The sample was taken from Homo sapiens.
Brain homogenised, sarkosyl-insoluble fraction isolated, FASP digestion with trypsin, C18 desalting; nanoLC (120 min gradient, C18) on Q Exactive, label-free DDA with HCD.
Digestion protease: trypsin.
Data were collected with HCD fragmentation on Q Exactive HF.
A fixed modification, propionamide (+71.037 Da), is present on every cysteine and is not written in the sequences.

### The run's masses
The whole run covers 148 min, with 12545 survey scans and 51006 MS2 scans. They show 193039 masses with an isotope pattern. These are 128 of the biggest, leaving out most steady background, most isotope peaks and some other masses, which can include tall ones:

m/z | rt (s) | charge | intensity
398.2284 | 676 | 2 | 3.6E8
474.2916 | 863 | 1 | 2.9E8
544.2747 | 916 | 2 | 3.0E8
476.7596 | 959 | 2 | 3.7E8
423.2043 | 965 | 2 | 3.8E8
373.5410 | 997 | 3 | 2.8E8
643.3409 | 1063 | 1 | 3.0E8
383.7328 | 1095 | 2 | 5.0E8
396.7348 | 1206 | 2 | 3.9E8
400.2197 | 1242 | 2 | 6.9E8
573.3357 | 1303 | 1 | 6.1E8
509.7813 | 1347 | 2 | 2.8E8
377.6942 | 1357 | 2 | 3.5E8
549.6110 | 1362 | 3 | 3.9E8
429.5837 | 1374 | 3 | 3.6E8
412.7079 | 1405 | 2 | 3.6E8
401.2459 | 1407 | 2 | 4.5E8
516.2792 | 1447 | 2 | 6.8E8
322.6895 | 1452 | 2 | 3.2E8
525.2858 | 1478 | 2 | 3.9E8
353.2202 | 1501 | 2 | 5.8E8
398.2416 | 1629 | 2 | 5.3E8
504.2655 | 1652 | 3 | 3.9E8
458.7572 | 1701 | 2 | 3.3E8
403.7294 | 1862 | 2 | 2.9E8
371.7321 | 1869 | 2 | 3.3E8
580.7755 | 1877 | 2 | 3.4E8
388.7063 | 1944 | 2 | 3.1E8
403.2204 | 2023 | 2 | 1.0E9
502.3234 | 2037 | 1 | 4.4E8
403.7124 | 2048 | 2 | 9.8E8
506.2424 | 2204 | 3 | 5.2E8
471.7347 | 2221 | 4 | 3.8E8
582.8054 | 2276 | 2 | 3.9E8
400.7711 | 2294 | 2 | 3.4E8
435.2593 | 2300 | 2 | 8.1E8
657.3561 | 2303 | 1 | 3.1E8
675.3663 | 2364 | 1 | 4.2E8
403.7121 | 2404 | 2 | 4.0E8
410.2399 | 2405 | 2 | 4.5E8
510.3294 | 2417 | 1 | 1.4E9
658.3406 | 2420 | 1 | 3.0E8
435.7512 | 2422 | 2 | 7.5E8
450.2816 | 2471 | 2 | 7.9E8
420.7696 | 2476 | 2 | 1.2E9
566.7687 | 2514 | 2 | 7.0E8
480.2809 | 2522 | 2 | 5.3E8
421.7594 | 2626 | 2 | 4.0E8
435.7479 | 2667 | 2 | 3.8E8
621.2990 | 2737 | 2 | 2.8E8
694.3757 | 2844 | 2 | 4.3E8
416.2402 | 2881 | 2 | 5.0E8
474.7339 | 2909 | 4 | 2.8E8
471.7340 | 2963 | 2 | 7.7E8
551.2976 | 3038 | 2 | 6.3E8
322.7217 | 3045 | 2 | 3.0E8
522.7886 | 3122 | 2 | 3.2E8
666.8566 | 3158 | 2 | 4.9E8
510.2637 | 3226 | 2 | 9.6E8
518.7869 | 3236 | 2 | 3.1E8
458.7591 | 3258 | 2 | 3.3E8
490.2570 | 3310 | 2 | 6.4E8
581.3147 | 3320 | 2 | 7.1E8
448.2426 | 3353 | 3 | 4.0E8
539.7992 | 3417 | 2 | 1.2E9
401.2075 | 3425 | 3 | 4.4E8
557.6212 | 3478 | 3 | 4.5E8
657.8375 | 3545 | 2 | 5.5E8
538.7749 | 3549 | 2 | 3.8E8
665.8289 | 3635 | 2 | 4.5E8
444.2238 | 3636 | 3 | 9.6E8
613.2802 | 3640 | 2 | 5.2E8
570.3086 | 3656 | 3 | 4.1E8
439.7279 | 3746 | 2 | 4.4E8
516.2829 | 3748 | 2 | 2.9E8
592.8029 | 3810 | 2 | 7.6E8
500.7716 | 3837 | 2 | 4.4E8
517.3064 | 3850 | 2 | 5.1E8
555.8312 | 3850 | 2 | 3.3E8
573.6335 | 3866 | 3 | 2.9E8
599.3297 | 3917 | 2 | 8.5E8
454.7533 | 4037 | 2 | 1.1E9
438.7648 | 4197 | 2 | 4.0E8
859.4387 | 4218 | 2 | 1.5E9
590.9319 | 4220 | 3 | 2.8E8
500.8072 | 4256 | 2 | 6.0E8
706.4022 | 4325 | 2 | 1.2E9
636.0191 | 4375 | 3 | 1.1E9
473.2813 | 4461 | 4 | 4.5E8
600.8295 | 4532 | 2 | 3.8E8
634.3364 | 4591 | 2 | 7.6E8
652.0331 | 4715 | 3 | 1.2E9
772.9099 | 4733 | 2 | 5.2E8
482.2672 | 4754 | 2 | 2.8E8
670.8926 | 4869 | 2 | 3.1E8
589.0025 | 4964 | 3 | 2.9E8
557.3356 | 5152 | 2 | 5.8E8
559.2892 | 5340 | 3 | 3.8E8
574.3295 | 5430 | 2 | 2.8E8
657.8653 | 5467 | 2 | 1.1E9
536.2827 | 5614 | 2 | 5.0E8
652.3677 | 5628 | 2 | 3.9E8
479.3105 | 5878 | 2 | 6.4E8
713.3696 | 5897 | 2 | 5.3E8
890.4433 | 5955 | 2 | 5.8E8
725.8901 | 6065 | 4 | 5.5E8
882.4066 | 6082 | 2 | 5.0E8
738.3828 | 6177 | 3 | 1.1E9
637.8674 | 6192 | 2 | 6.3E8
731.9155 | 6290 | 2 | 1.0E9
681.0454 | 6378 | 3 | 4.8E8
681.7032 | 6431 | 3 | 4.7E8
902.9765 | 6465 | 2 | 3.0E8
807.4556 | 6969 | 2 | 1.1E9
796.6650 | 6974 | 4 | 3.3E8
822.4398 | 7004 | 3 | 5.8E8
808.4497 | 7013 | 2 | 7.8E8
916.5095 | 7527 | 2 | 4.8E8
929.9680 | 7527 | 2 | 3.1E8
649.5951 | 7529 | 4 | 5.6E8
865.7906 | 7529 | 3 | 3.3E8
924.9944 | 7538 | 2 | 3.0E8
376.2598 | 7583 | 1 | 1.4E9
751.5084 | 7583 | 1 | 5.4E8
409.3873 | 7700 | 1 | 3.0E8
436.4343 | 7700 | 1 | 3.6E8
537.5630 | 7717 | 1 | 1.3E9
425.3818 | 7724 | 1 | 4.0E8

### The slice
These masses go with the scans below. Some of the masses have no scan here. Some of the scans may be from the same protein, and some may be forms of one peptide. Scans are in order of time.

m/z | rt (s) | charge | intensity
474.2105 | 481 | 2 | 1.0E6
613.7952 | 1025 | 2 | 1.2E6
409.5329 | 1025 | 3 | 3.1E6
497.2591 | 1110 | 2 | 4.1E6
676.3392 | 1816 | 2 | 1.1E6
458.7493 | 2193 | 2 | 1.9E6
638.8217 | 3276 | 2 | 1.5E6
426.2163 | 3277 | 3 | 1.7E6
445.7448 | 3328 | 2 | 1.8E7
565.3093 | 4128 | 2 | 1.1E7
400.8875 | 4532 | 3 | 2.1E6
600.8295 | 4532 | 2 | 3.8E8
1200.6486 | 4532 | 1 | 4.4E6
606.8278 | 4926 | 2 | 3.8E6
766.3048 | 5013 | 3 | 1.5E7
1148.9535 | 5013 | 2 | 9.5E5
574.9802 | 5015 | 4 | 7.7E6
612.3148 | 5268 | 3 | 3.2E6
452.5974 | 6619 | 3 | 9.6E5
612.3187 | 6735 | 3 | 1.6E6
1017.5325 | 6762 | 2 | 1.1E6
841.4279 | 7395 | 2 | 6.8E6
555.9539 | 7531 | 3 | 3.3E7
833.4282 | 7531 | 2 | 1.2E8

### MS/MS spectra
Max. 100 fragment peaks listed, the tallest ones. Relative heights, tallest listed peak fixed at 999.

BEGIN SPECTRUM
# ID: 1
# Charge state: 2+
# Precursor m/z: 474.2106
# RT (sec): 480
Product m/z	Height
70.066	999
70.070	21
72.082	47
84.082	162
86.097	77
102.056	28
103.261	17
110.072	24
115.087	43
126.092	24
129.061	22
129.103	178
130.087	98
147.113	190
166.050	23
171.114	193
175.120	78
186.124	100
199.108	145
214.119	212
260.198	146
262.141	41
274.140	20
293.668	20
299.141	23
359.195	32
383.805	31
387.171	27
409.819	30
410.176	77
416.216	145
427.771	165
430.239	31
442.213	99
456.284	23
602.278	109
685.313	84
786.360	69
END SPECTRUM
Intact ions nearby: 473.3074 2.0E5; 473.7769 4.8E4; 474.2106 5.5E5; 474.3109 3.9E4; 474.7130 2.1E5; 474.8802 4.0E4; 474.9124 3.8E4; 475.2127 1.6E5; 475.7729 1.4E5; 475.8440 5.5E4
Shortlist:
* PTM[+15.9949]GEGPDK (0.99)
Protein: Syntaxin-binding protein 1 (STXBP1, P61764)
Peak assignments:
70.066 immonium P
171.114 a2
147.113 y1
129.103 y1-H2O
84.082 immonium K-NH3
416.216 y4
199.108 b2
602.278 y6
442.213 parent-CH4SO++
130.087 y1-NH3
685.313 y7-CH4SO
262.141 y2
359.195 y3
102.056 immonium E

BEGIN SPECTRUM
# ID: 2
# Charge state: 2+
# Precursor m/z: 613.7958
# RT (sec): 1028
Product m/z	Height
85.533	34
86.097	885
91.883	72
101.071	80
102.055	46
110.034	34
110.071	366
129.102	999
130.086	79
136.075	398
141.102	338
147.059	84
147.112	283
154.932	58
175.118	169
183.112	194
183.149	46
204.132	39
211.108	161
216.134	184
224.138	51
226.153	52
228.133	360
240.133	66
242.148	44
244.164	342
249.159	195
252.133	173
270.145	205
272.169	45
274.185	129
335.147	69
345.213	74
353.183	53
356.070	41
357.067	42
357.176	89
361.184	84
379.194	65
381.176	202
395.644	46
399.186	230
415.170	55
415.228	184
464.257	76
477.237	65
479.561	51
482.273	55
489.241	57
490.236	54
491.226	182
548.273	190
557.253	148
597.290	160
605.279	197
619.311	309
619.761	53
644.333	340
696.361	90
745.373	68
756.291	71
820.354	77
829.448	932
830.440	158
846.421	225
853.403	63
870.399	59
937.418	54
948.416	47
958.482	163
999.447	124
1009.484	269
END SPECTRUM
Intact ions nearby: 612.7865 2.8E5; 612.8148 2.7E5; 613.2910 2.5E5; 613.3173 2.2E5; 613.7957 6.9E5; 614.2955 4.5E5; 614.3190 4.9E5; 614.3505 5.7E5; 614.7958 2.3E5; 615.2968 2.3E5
Shortlist:
* LNECVDHTPK (0.99)
Protein: Glutathione S-transferase omega-1 (GSTO1, P78417)
Peak assignments:
129.102 y1-H2O
86.097 immonium L/I
110.071 immonium H
228.133 b2
244.164 y2
147.112 y1
605.279 parent-NH3++
491.226 y8-H2O++
211.108 b2-NH3
597.290 y5
557.253 y9++
999.447 y8
696.361 y6
357.176 b3
130.086 y1-NH3
464.257 y4-H2O
345.213 y3
853.403 y7-NH3
870.399 y7
482.273 y4
226.153 y2-H2O
102.055 immonium E

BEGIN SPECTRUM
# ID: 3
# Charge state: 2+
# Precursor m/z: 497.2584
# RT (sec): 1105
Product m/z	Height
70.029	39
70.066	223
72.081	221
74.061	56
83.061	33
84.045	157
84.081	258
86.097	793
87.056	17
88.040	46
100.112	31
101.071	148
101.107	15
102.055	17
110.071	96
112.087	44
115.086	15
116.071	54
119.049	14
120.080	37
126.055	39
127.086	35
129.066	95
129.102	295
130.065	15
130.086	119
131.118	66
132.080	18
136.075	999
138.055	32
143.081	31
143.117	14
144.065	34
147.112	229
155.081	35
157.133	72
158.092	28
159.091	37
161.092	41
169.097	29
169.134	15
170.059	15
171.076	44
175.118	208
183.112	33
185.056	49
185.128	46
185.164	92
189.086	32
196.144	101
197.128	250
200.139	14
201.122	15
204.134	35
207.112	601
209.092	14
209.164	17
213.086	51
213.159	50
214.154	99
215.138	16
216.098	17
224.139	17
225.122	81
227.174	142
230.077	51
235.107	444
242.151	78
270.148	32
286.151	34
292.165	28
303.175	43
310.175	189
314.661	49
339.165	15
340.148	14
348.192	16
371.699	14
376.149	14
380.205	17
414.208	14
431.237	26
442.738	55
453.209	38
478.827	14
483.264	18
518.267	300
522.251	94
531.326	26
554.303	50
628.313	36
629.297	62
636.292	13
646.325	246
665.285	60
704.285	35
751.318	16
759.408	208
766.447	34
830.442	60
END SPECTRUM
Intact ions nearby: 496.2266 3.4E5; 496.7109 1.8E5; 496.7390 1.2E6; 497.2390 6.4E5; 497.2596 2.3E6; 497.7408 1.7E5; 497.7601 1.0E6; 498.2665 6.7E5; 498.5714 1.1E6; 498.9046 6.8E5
Shortlist:
* YALQSQQR (0.99)
Protein: 3-ketoacyl-CoA thiolase, mitochondrial (ACAA2, P42765)
Peak assignments:
136.075 immonium Y
86.097 immonium L/I
207.112 a2
235.107 b2
518.267 y4
646.325 y5
759.408 y6
175.118 y1
84.045 immonium Q-NH3
101.071 immonium Q
214.154 LQ-CO internal
242.151 LQ internal
157.133 AL-CO internal
629.297 y5-NH3
830.442 y7
314.661 y5-H2O++
185.128 AL internal
112.087 immonium R-NH3
303.175 y2
628.313 y5-H2O
286.151 y2-NH3
158.092 y1-NH3
431.237 y3
380.205 y6++
216.098 QS internal
348.192 b3
371.699 y6-NH3++
414.208 y3-NH3

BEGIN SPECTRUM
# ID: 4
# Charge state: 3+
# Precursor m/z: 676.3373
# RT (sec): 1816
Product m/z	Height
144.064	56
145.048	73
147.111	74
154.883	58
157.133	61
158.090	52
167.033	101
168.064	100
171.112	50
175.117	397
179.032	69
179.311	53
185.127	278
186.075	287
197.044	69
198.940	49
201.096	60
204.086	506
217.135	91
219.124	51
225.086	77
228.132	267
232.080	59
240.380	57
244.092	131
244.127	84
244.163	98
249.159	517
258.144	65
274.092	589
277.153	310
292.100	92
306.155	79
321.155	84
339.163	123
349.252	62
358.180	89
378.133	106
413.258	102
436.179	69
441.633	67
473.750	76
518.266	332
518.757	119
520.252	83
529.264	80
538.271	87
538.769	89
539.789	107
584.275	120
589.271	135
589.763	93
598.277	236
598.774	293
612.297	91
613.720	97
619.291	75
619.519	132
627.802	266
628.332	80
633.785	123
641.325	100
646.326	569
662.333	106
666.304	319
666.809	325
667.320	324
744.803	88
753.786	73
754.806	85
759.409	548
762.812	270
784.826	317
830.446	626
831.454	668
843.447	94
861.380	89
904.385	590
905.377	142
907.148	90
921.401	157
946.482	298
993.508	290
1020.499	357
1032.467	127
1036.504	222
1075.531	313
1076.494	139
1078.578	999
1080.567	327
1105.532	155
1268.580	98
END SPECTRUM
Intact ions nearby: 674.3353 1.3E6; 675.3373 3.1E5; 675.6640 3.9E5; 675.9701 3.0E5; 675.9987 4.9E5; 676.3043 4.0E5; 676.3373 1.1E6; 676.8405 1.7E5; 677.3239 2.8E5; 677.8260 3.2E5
Shortlist:
* ISREECDKYALQSQQR picked at isotope +2 (0.90)
Protein: 3-ketoacyl-CoA thiolase, mitochondrial (ACAA2, P42765)
Peak assignments:
831.454 y7 13C
830.446 y7
904.385 b7
646.326 y5
759.409 y6
175.117 y1
518.266 y4
598.774 b9++ 13C
993.508 y8
598.277 b9++
589.271 b9-H2O++
1032.467 b8
633.785 b10++
589.763 b9-NH3++
158.090 y1-NH3

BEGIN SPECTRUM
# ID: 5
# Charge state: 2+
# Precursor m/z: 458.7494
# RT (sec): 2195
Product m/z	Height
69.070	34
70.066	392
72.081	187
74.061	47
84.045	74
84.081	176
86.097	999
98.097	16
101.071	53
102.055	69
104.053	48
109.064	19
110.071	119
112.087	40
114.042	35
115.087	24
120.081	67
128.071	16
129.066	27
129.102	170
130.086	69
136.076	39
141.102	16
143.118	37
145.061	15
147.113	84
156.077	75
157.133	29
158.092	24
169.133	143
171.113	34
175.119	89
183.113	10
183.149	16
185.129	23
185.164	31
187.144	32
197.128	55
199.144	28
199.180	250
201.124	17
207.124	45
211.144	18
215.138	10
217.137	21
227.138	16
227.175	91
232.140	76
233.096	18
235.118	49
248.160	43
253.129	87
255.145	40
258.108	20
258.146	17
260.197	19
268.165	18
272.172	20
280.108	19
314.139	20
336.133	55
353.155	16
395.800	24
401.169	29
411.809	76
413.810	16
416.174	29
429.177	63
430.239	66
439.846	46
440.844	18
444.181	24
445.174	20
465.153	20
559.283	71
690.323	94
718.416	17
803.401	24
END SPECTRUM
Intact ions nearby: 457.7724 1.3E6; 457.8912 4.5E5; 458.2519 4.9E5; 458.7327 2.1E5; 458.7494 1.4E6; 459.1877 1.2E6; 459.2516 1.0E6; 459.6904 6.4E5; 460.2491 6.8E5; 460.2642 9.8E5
Shortlist:
* ILMEGTPR (0.99)
Protein: Probable proton-coupled zinc antiporter SLC30A3 (SLC30A3, Q99726)
Peak assignments:
86.097 immonium L/I
70.066 immonium P
199.180 a2
690.323 y6
227.175 b2
175.119 y1
84.045 immonium E-H2O
559.283 y5
102.055 immonium E
430.239 y4
104.053 immonium M
74.061 immonium T
112.087 immonium R-NH3
255.145 y2-NH3
803.401 y7
158.092 y1-NH3
272.172 y2

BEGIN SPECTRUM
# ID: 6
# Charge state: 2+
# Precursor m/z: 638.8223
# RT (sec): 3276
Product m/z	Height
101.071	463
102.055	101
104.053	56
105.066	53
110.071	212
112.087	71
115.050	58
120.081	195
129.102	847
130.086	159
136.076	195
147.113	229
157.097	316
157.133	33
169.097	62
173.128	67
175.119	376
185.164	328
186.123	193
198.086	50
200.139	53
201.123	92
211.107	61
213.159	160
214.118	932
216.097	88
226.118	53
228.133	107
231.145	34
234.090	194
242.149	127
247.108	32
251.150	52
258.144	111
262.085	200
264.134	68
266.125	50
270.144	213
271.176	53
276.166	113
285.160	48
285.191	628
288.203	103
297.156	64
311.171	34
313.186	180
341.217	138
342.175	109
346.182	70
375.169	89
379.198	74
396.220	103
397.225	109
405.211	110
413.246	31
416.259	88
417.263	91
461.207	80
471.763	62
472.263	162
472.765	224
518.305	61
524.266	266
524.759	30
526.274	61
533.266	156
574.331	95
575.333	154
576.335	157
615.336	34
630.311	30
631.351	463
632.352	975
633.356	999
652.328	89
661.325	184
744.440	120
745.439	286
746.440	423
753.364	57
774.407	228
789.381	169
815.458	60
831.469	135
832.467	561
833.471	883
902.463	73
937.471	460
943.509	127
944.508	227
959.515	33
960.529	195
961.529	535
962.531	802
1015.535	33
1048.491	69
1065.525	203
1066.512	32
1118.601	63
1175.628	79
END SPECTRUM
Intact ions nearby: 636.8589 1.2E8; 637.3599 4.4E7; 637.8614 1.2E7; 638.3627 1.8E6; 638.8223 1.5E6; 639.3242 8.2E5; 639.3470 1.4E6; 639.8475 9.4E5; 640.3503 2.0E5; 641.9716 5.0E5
Shortlist:
* SCLLHQFTEK (0.90)
Protein: Ras-related protein Rab-14 (RAB14, P61106)
Peak assignments:
129.102 y1-H2O
101.071 immonium Q
524.266 y4
147.113 y1
110.071 immonium H
262.085 b2
120.081 immonium F
234.090 a2
789.381 y6
130.086 y1-NH3
258.144 y2-H2O
102.055 immonium E
375.169 b3
652.328 y5
902.463 y7
753.364 b6
1015.535 y8
630.311 parent-NH3++
Apparently also in the isolation window: VLQYLQQETR (2+), giving y1 175.119, b2 213.159, y2 276.166, b3 341.217, y4 533.266, y5 661.325, y6 774.407, y7 937.471, y8 1065.525

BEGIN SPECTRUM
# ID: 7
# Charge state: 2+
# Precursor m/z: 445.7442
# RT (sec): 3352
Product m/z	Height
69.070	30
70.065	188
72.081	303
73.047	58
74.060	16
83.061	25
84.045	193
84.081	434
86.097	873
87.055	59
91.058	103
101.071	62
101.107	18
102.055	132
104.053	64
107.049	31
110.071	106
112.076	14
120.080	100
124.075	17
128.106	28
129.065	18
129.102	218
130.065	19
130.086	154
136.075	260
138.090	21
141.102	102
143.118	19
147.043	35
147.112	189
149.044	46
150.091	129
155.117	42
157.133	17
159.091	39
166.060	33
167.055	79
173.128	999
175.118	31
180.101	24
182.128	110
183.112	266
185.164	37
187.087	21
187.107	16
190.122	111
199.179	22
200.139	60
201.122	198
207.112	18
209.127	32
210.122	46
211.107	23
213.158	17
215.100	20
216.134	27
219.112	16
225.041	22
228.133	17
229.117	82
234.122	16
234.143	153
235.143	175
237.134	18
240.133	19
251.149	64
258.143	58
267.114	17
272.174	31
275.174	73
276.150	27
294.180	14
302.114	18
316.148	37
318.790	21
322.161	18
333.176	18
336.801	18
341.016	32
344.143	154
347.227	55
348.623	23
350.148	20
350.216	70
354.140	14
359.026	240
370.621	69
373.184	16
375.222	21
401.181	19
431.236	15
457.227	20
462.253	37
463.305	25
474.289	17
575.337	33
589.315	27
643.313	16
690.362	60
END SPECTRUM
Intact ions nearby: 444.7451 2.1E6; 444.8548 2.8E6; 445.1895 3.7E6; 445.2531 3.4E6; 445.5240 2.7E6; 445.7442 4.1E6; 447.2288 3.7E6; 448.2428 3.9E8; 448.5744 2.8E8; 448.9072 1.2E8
Shortlist:
* SLDLDISK (0.99)
Protein: 3-ketoacyl-CoA thiolase, mitochondrial (ACAA2, P42765)
Peak assignments:
173.128 a2
86.097 immonium L/I
84.081 immonium K-NH3
183.112 b2-H2O
129.102 y1-H2O
201.122 b2
147.112 y1
344.143 DLD internal
130.086 y1-NH3
234.143 y2
690.362 y6
347.227 y3
316.148 b3
462.253 y4
575.337 y5
216.134 y2-H2O
457.227 LDLD internal
101.107 immonium K

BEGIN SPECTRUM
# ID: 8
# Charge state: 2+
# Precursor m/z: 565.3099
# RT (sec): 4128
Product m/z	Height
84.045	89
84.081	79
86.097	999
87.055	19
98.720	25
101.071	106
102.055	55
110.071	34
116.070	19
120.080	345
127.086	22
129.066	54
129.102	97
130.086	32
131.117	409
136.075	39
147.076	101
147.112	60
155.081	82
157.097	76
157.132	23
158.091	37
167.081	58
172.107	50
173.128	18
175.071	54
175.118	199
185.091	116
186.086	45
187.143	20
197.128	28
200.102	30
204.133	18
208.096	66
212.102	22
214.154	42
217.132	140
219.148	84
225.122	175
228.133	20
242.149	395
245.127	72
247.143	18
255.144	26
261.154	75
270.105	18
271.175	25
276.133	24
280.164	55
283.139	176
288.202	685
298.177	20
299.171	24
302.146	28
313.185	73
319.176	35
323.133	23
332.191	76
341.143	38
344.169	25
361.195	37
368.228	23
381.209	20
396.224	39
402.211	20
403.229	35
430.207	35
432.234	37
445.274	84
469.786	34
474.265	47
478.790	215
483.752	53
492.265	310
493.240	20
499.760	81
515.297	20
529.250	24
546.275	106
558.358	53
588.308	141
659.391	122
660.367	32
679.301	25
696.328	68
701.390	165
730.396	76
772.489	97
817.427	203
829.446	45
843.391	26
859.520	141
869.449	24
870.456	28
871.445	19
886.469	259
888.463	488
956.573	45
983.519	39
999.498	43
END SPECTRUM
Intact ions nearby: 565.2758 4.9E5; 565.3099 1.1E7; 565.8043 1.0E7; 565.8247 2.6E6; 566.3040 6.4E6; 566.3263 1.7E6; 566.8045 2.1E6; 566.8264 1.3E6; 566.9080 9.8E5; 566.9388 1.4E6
Shortlist:
* LQASALNAWR (0.99)
Protein: Fructose-bisphosphate aldolase C (ALDOC, P09972)
Peak assignments:
86.097 immonium L/I
888.463 y8
242.149 b2
817.427 y7
175.118 y1
225.122 b2-NH3
101.071 immonium Q
546.275 y4
84.045 immonium Q-NH3
499.760 y9-H2O++
730.396 y6
313.185 b3
999.498 y9-NH3
214.154 a2
432.234 y3
361.195 y2
158.091 y1-NH3
870.456 y8-H2O
344.169 y2-NH3
299.171 ALN internal
529.250 y4-NH3
87.055 immonium N
871.445 y8-NH3

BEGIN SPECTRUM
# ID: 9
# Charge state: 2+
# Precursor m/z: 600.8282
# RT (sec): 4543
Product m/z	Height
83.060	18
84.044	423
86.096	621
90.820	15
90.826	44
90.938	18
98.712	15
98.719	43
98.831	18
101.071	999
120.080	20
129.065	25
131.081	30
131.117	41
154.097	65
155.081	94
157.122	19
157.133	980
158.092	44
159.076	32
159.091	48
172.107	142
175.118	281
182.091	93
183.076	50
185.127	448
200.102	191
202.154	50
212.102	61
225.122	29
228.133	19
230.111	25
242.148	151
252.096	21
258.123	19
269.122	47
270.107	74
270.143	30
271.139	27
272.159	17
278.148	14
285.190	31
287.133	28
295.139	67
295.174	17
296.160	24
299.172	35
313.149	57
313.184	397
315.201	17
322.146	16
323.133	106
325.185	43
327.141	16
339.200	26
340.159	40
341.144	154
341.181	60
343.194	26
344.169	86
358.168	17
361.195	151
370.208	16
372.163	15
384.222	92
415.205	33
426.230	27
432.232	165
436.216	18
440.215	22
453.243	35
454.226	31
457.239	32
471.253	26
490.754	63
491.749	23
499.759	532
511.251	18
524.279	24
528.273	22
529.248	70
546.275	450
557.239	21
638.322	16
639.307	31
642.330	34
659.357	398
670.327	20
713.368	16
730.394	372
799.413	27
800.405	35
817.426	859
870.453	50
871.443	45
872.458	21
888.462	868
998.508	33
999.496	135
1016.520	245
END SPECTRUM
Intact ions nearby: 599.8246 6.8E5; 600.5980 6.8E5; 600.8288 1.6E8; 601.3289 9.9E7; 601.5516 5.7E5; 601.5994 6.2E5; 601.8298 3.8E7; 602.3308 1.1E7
Against scan 8, the neutral mass is about 71.04 Da heavier. Recurring here: that scan's y1, y2, y3, y4, y6, y7 and y8. Moved by the same mass: scan 8's b2 to 313.184 (b3 here), b3 to 384.222 (b4 here).
Shortlist:
* ALQASALNAWR (0.99)
Protein: Fructose-bisphosphate aldolase C (ALDOC, P09972)
Peak assignments:
101.071 immonium Q
157.133 a2
888.462 y8
817.426 y7
86.096 immonium L/I
499.759 y9-H2O++
546.275 y4
185.127 b2
84.044 immonium Q-NH3
659.357 y5
313.184 b3
730.394 y6
175.118 y1
1016.520 y9
200.102 QA internal
432.232 y3
361.195 y2
242.148 LQ internal
172.107 QA-CO internal
999.496 y9-NH3
384.222 b4
344.169 y2-NH3
529.248 y4-NH3
212.102 ASA-H2O internal
870.453 y8-H2O
159.091 immonium W
269.122 QAS-H2O internal
871.443 y8-NH3
158.092 y1-NH3
800.405 y7-NH3
453.243 b5-H2O
299.172 ALN internal
642.330 y5-NH3
415.205 y3-NH3
998.508 y9-H2O
159.076 AS internal
454.226 b5-NH3
285.190 a3
131.081 AS-CO internal
287.133 QAS internal
799.413 y7-H2O
343.194 ASAL internal
471.253 b5
230.111 ASA internal
296.160 b3-NH3
524.279 b6-H2O
258.123 AW internal
228.133 LN internal
358.168 QASA internal
272.159 SAL internal
295.174 b3-H2O
370.208 ALNA internal
713.368 y6-NH3
372.163 NAW internal

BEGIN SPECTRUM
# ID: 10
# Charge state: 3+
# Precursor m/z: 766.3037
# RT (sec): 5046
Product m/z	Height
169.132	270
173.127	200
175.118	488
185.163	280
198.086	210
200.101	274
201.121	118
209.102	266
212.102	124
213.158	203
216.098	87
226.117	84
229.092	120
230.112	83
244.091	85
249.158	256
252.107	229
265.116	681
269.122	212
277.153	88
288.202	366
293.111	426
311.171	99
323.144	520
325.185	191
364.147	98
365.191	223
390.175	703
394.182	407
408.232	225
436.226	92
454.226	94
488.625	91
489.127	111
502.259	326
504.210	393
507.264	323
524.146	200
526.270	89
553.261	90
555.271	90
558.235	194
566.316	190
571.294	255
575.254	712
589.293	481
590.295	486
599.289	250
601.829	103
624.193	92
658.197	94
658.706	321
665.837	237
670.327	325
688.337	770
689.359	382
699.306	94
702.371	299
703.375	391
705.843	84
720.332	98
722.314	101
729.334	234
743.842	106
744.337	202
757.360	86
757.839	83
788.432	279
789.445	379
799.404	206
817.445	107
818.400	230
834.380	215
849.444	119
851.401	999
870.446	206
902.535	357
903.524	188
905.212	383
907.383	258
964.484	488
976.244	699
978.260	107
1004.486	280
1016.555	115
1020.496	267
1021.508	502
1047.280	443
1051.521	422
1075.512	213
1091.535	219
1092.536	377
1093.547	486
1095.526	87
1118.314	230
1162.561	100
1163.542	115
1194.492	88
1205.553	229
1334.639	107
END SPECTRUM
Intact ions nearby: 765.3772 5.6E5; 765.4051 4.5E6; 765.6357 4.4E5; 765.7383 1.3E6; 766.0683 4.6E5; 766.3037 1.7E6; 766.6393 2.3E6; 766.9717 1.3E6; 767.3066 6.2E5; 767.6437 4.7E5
Shortlist:
* YEGSGEDGGAAAQSLYIANHAY with an iron(III) ion in place of three protons (+52.911 Da) (unlocalised) (0.90)
Protein: Fructose-bisphosphate aldolase C (ALDOC, P09972)
Peak assignments:
851.401 y7
688.337 y6
575.254 y5
390.175 y3
976.244 b10
265.116 a2
323.144 ANH internal
964.484 y8
590.295 y10++
1047.280 b11
293.111 b2
1051.521 y9
394.182 ANHA internal
905.212 b9
200.101 GAA internal
1118.314 b12
834.380 y7-NH3
436.226 IANH internal

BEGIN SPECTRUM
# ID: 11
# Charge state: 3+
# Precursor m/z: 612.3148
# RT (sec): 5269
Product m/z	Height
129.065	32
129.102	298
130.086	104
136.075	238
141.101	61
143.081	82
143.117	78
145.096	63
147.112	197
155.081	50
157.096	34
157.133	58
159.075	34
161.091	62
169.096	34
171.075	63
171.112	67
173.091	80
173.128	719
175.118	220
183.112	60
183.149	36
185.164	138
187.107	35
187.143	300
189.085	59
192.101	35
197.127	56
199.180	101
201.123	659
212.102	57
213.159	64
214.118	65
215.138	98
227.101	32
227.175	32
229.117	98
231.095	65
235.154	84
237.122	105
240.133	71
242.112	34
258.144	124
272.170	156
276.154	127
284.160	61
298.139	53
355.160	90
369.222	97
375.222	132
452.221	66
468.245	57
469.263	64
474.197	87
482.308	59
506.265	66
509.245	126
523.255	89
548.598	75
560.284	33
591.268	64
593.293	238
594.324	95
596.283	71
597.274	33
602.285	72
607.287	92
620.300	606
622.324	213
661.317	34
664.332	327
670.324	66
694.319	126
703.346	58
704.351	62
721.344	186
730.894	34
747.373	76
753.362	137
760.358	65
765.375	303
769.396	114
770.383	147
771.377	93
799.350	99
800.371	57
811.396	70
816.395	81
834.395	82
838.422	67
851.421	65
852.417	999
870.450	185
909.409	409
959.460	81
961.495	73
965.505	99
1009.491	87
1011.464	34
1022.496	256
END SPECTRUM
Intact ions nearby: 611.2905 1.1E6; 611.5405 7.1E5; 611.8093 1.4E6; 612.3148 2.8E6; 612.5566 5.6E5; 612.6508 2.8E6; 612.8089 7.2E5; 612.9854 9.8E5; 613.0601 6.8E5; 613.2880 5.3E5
Shortlist:
* VNTHGIFTISTASMVEK (0.99)
Protein: Heat shock protein 105 kDa (HSPH1, Q92598)
Peak assignments:
852.417 y8
664.332 y6
765.375 y7
129.102 y1-H2O
593.293 y5
622.324 b6
147.112 y1
870.450 b8
375.222 y3
276.154 y2
509.245 b5
258.144 y2-H2O
769.396 b7
130.086 y1-NH3
965.505 y9
834.395 y8-H2O
747.373 y7-H2O
452.221 b4
506.265 y4
214.118 b2
298.139 b3-NH3

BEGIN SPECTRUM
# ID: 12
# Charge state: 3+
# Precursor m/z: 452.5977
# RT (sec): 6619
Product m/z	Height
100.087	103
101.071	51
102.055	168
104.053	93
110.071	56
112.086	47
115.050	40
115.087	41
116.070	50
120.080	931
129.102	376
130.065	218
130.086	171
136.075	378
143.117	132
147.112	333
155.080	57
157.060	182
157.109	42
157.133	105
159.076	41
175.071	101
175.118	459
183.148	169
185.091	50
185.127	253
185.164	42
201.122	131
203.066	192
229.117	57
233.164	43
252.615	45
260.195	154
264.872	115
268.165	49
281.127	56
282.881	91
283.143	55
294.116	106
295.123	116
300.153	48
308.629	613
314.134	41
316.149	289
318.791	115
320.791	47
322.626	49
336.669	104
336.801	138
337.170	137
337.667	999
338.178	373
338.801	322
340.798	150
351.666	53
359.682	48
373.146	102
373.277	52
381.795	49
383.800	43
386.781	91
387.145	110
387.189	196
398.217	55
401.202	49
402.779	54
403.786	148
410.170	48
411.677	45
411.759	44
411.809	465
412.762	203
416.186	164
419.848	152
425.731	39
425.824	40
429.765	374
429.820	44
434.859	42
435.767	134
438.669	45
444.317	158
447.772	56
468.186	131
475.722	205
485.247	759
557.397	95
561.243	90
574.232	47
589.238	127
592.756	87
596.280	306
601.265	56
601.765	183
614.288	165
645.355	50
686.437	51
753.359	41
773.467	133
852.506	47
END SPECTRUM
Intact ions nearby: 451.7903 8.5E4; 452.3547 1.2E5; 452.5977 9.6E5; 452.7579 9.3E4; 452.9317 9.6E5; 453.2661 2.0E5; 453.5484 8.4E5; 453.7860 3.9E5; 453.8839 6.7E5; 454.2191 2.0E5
Shortlist:
* SDLAVPSELALLK (0.90)
Protein: Galectin-3-binding protein (LGALS3BP, Q08380)
Peak assignments:
129.102 y1-H2O
147.112 y1
316.149 b3
387.189 b4
203.066 b2
130.086 y1-NH3
102.055 immonium E
444.317 y4
260.195 y2
435.767 y8++
773.467 y7
175.071 a2
557.397 y5
373.277 y3
686.437 y6
852.506 y8-H2O

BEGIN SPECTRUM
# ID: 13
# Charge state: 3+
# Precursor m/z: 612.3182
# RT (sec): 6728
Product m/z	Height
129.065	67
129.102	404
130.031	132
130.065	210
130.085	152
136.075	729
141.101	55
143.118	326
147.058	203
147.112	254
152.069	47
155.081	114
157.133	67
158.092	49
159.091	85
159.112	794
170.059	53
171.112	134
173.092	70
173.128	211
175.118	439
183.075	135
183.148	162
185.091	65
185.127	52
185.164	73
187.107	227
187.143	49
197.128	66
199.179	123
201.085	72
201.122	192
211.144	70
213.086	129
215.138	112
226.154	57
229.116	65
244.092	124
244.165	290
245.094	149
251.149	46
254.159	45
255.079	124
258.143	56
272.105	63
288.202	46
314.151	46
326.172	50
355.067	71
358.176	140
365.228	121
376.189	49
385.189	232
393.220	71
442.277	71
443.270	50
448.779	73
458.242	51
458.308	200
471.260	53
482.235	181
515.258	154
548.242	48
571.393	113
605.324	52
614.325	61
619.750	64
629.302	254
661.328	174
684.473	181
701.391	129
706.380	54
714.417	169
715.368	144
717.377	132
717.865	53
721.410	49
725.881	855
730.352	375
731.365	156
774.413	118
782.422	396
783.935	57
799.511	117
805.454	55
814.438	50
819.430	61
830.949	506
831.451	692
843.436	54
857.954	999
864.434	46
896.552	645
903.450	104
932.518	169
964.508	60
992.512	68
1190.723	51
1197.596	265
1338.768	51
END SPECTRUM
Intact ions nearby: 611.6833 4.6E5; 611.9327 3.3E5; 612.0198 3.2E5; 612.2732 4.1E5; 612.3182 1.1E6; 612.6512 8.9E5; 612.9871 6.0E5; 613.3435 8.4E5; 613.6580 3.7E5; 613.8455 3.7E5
Shortlist:
* CPLPRPWALTFSYGR (0.99)
Protein: Fructose-bisphosphate aldolase C (ALDOC, P09972)
Peak assignments:
725.881 y12++
136.075 immonium Y
831.451 y14++ 13C
830.949 y14++
175.118 y1
782.422 y13++
730.352 y6
1197.596 y10
629.302 y5
385.189 b3
147.058 a1
159.091 immonium W
992.512 b8
272.105 b2
843.436 y7
158.092 y1-NH3
721.410 PRPWAL internal

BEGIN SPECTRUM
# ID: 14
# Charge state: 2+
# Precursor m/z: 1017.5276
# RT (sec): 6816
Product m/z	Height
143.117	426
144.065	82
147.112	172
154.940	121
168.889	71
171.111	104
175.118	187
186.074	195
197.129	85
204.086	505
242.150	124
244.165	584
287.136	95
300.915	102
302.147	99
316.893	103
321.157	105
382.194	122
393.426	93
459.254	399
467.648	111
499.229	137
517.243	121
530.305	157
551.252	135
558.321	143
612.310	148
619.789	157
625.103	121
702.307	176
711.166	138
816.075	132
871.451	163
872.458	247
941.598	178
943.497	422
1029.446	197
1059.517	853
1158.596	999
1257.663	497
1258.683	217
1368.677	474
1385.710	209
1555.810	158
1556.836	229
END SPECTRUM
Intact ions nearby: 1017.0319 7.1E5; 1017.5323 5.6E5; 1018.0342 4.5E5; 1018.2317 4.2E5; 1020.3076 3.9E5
Shortlist: unassigned

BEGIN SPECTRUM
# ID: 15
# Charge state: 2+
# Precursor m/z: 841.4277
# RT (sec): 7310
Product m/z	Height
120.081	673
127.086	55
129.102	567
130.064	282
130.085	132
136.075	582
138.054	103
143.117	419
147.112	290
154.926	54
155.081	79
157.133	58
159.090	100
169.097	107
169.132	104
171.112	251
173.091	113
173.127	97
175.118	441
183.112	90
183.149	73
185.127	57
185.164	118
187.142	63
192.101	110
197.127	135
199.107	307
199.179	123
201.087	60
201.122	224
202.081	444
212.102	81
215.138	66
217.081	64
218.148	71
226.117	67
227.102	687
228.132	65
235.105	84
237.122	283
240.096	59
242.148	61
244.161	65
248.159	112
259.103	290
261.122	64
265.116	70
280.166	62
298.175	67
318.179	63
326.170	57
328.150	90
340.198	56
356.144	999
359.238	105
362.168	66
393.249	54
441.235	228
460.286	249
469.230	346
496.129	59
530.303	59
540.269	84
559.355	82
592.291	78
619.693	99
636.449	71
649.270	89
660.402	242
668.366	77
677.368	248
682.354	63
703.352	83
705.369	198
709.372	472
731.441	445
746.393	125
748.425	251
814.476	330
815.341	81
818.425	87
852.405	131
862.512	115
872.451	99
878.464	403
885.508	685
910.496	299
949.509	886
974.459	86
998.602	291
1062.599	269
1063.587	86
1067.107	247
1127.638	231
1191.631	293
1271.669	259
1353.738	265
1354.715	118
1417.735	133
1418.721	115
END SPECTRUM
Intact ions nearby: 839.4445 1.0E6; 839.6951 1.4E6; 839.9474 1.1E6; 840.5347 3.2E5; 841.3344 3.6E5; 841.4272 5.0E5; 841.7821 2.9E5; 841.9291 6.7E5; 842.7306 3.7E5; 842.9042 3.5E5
Shortlist:
* YTPEEIAM[+15.9949]ATVTALR (0.99)
Protein: Fructose-bisphosphate aldolase C (ALDOC, P09972)
Peak assignments:
356.144 PEE internal
949.509 y9
885.508 y9-CH4SO
136.075 immonium Y
709.372 y13++
731.441 y7
175.118 y1
878.464 y8
469.230 PEEI internal
814.476 y8-CH4SO
1191.631 y11
998.602 y10-CH4SO
237.122 a2
1062.599 y10
1353.738 y13-CH4SO
460.286 y4
677.368 y13-CH4SO++
660.402 y6
1127.638 y11-CH4SO
1417.735 y13
359.238 y3
328.150 TPE internal
540.269 PEEIA internal
559.355 y5
265.116 b2
362.168 b3

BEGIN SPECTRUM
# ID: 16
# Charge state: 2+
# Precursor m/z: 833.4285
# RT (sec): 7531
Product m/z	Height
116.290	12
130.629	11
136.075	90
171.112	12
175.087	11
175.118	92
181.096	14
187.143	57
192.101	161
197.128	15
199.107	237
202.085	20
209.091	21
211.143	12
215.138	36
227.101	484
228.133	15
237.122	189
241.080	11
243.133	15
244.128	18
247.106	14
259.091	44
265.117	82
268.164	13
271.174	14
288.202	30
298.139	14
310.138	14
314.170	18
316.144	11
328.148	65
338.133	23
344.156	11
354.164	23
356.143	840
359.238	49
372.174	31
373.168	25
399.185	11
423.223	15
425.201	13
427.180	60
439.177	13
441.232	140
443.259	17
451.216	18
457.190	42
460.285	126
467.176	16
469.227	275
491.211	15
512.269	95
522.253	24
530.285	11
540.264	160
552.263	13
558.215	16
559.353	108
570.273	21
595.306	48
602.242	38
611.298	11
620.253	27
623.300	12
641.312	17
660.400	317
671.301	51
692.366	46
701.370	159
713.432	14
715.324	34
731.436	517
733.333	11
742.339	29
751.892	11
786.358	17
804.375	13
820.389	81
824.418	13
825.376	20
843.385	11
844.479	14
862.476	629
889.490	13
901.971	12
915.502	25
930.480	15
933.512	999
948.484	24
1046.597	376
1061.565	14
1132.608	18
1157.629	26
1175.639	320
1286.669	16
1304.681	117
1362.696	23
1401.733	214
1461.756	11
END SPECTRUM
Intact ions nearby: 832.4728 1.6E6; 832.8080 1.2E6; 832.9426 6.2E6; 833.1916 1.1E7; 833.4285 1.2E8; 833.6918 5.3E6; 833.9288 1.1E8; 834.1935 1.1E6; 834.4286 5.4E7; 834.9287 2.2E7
Against scan 15, this peptide measures about 16.00 Da lighter. Shared peaks include that scan's b2, y1, y3, y4, y5, y6 and y7. Moved by the same mass: scan 15's y8 to 862.476, y9 to 933.512, y10 to 1046.597, y11 to 1175.639, y13 to 1401.733.
Shortlist:
* YTPEEIAMATVTALR (0.99)
Protein: Fructose-bisphosphate aldolase C (ALDOC, P09972)
Peak assignments:
933.512 y9
356.143 PEE internal
862.476 y8
731.436 y7
227.101 PE internal
1046.597 y10
1175.639 y11
660.400 y6
469.227 PEEI internal
199.107 TP internal
1401.733 y13
237.122 a2
540.264 PEEIA internal
701.370 y13++
460.285 y4
1304.681 y12
559.353 y5
175.118 y1
136.075 immonium Y
265.117 b2
328.148 TPE internal
671.301 PEEIAM internal
359.238 y3
692.366 y13-H2O++
259.091 EE internal
457.190 TPEE internal
602.242 b5-H2O
215.138 EI-CO internal
715.324 b6-H2O
372.174 EEI internal
288.202 y2
620.253 b5
1157.629 y11-H2O
915.502 y9-H2O
338.133 PEE-H2O internal
354.164 EEI-H2O internal
209.091 PE-H2O internal
314.170 EIA internal
786.358 b7-H2O
443.259 y4-NH3
1286.669 y12-H2O
243.133 EI internal
491.211 b4
713.432 y7-H2O
247.106 b2-H2O
271.174 y2-NH3
181.096 TP-H2O internal
310.138 TPE-H2O internal
824.418 parent-H2O++
804.375 b7
171.112 TP-CO internal
733.333 b6
344.156 b3-H2O
751.892 y14++
241.080 EE-H2O internal

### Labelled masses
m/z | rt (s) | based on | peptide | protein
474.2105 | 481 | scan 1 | PTM[+15.9949]GEGPDK | STXBP1
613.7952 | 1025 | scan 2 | LNECVDHTPK | GSTO1
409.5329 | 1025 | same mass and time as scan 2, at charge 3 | LNECVDHTPK | GSTO1
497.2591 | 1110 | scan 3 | YALQSQQR | ACAA2
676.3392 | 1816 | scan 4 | ISREECDKYALQSQQR picked at isotope +2 | ACAA2
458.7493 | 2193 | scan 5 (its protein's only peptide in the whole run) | ILMEGTPR | SLC30A3 (rests on one peptide)
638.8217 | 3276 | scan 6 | SCLLHQFTEK | RAB14
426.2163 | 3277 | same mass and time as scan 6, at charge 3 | SCLLHQFTEK | RAB14
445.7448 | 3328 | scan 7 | SLDLDISK | ACAA2
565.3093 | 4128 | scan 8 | LQASALNAWR | ALDOC
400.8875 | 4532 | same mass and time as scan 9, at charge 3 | ALQASALNAWR | ALDOC
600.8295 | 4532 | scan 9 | ALQASALNAWR | ALDOC
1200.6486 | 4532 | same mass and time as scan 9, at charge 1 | ALQASALNAWR | ALDOC
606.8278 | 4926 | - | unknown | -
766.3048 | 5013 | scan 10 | YEGSGEDGGAAAQSLYIANHAY plus an iron(III) ion in place of three protons (+52.911 Da), site not determined | ALDOC
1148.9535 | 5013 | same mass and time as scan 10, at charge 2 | YEGSGEDGGAAAQSLYIANHAY and an iron(III) ion in place of three protons (+52.911 Da), position not fixed by the fragments | ALDOC
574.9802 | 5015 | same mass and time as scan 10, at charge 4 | YEGSGEDGGAAAQSLYIANHAY with an iron(III) ion in place of three protons (+52.911 Da) (unlocalised) | ALDOC
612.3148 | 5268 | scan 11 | VNTHGIFTISTASMVEK | HSPH1
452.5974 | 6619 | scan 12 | SDLAVPSELALLK | LGALS3BP
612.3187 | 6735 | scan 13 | CPLPRPWALTFSYGR | ALDOC
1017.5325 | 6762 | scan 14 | unknown | -
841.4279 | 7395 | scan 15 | YTPEEIAM[+15.9949]ATVTALR | ALDOC
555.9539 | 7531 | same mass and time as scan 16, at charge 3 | YTPEEIAMATVTALR | ALDOC
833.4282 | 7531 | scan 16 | YTPEEIAMATVTALR | ALDOC

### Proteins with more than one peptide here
- Scans 3, 4 and 7: 3 peptides of 3-ketoacyl-CoA thiolase, mitochondrial (ACAA2, P42765). These scans cover residues 174-189 and 333-340 of its 397 residues.
- Scans 8, 9, 10, 13, 15 and 16: 5 peptides of Fructose-bisphosphate aldolase C (ALDOC, P09972). These scans cover residues 244-258, 290-315 and 343-364 of its 364 residues.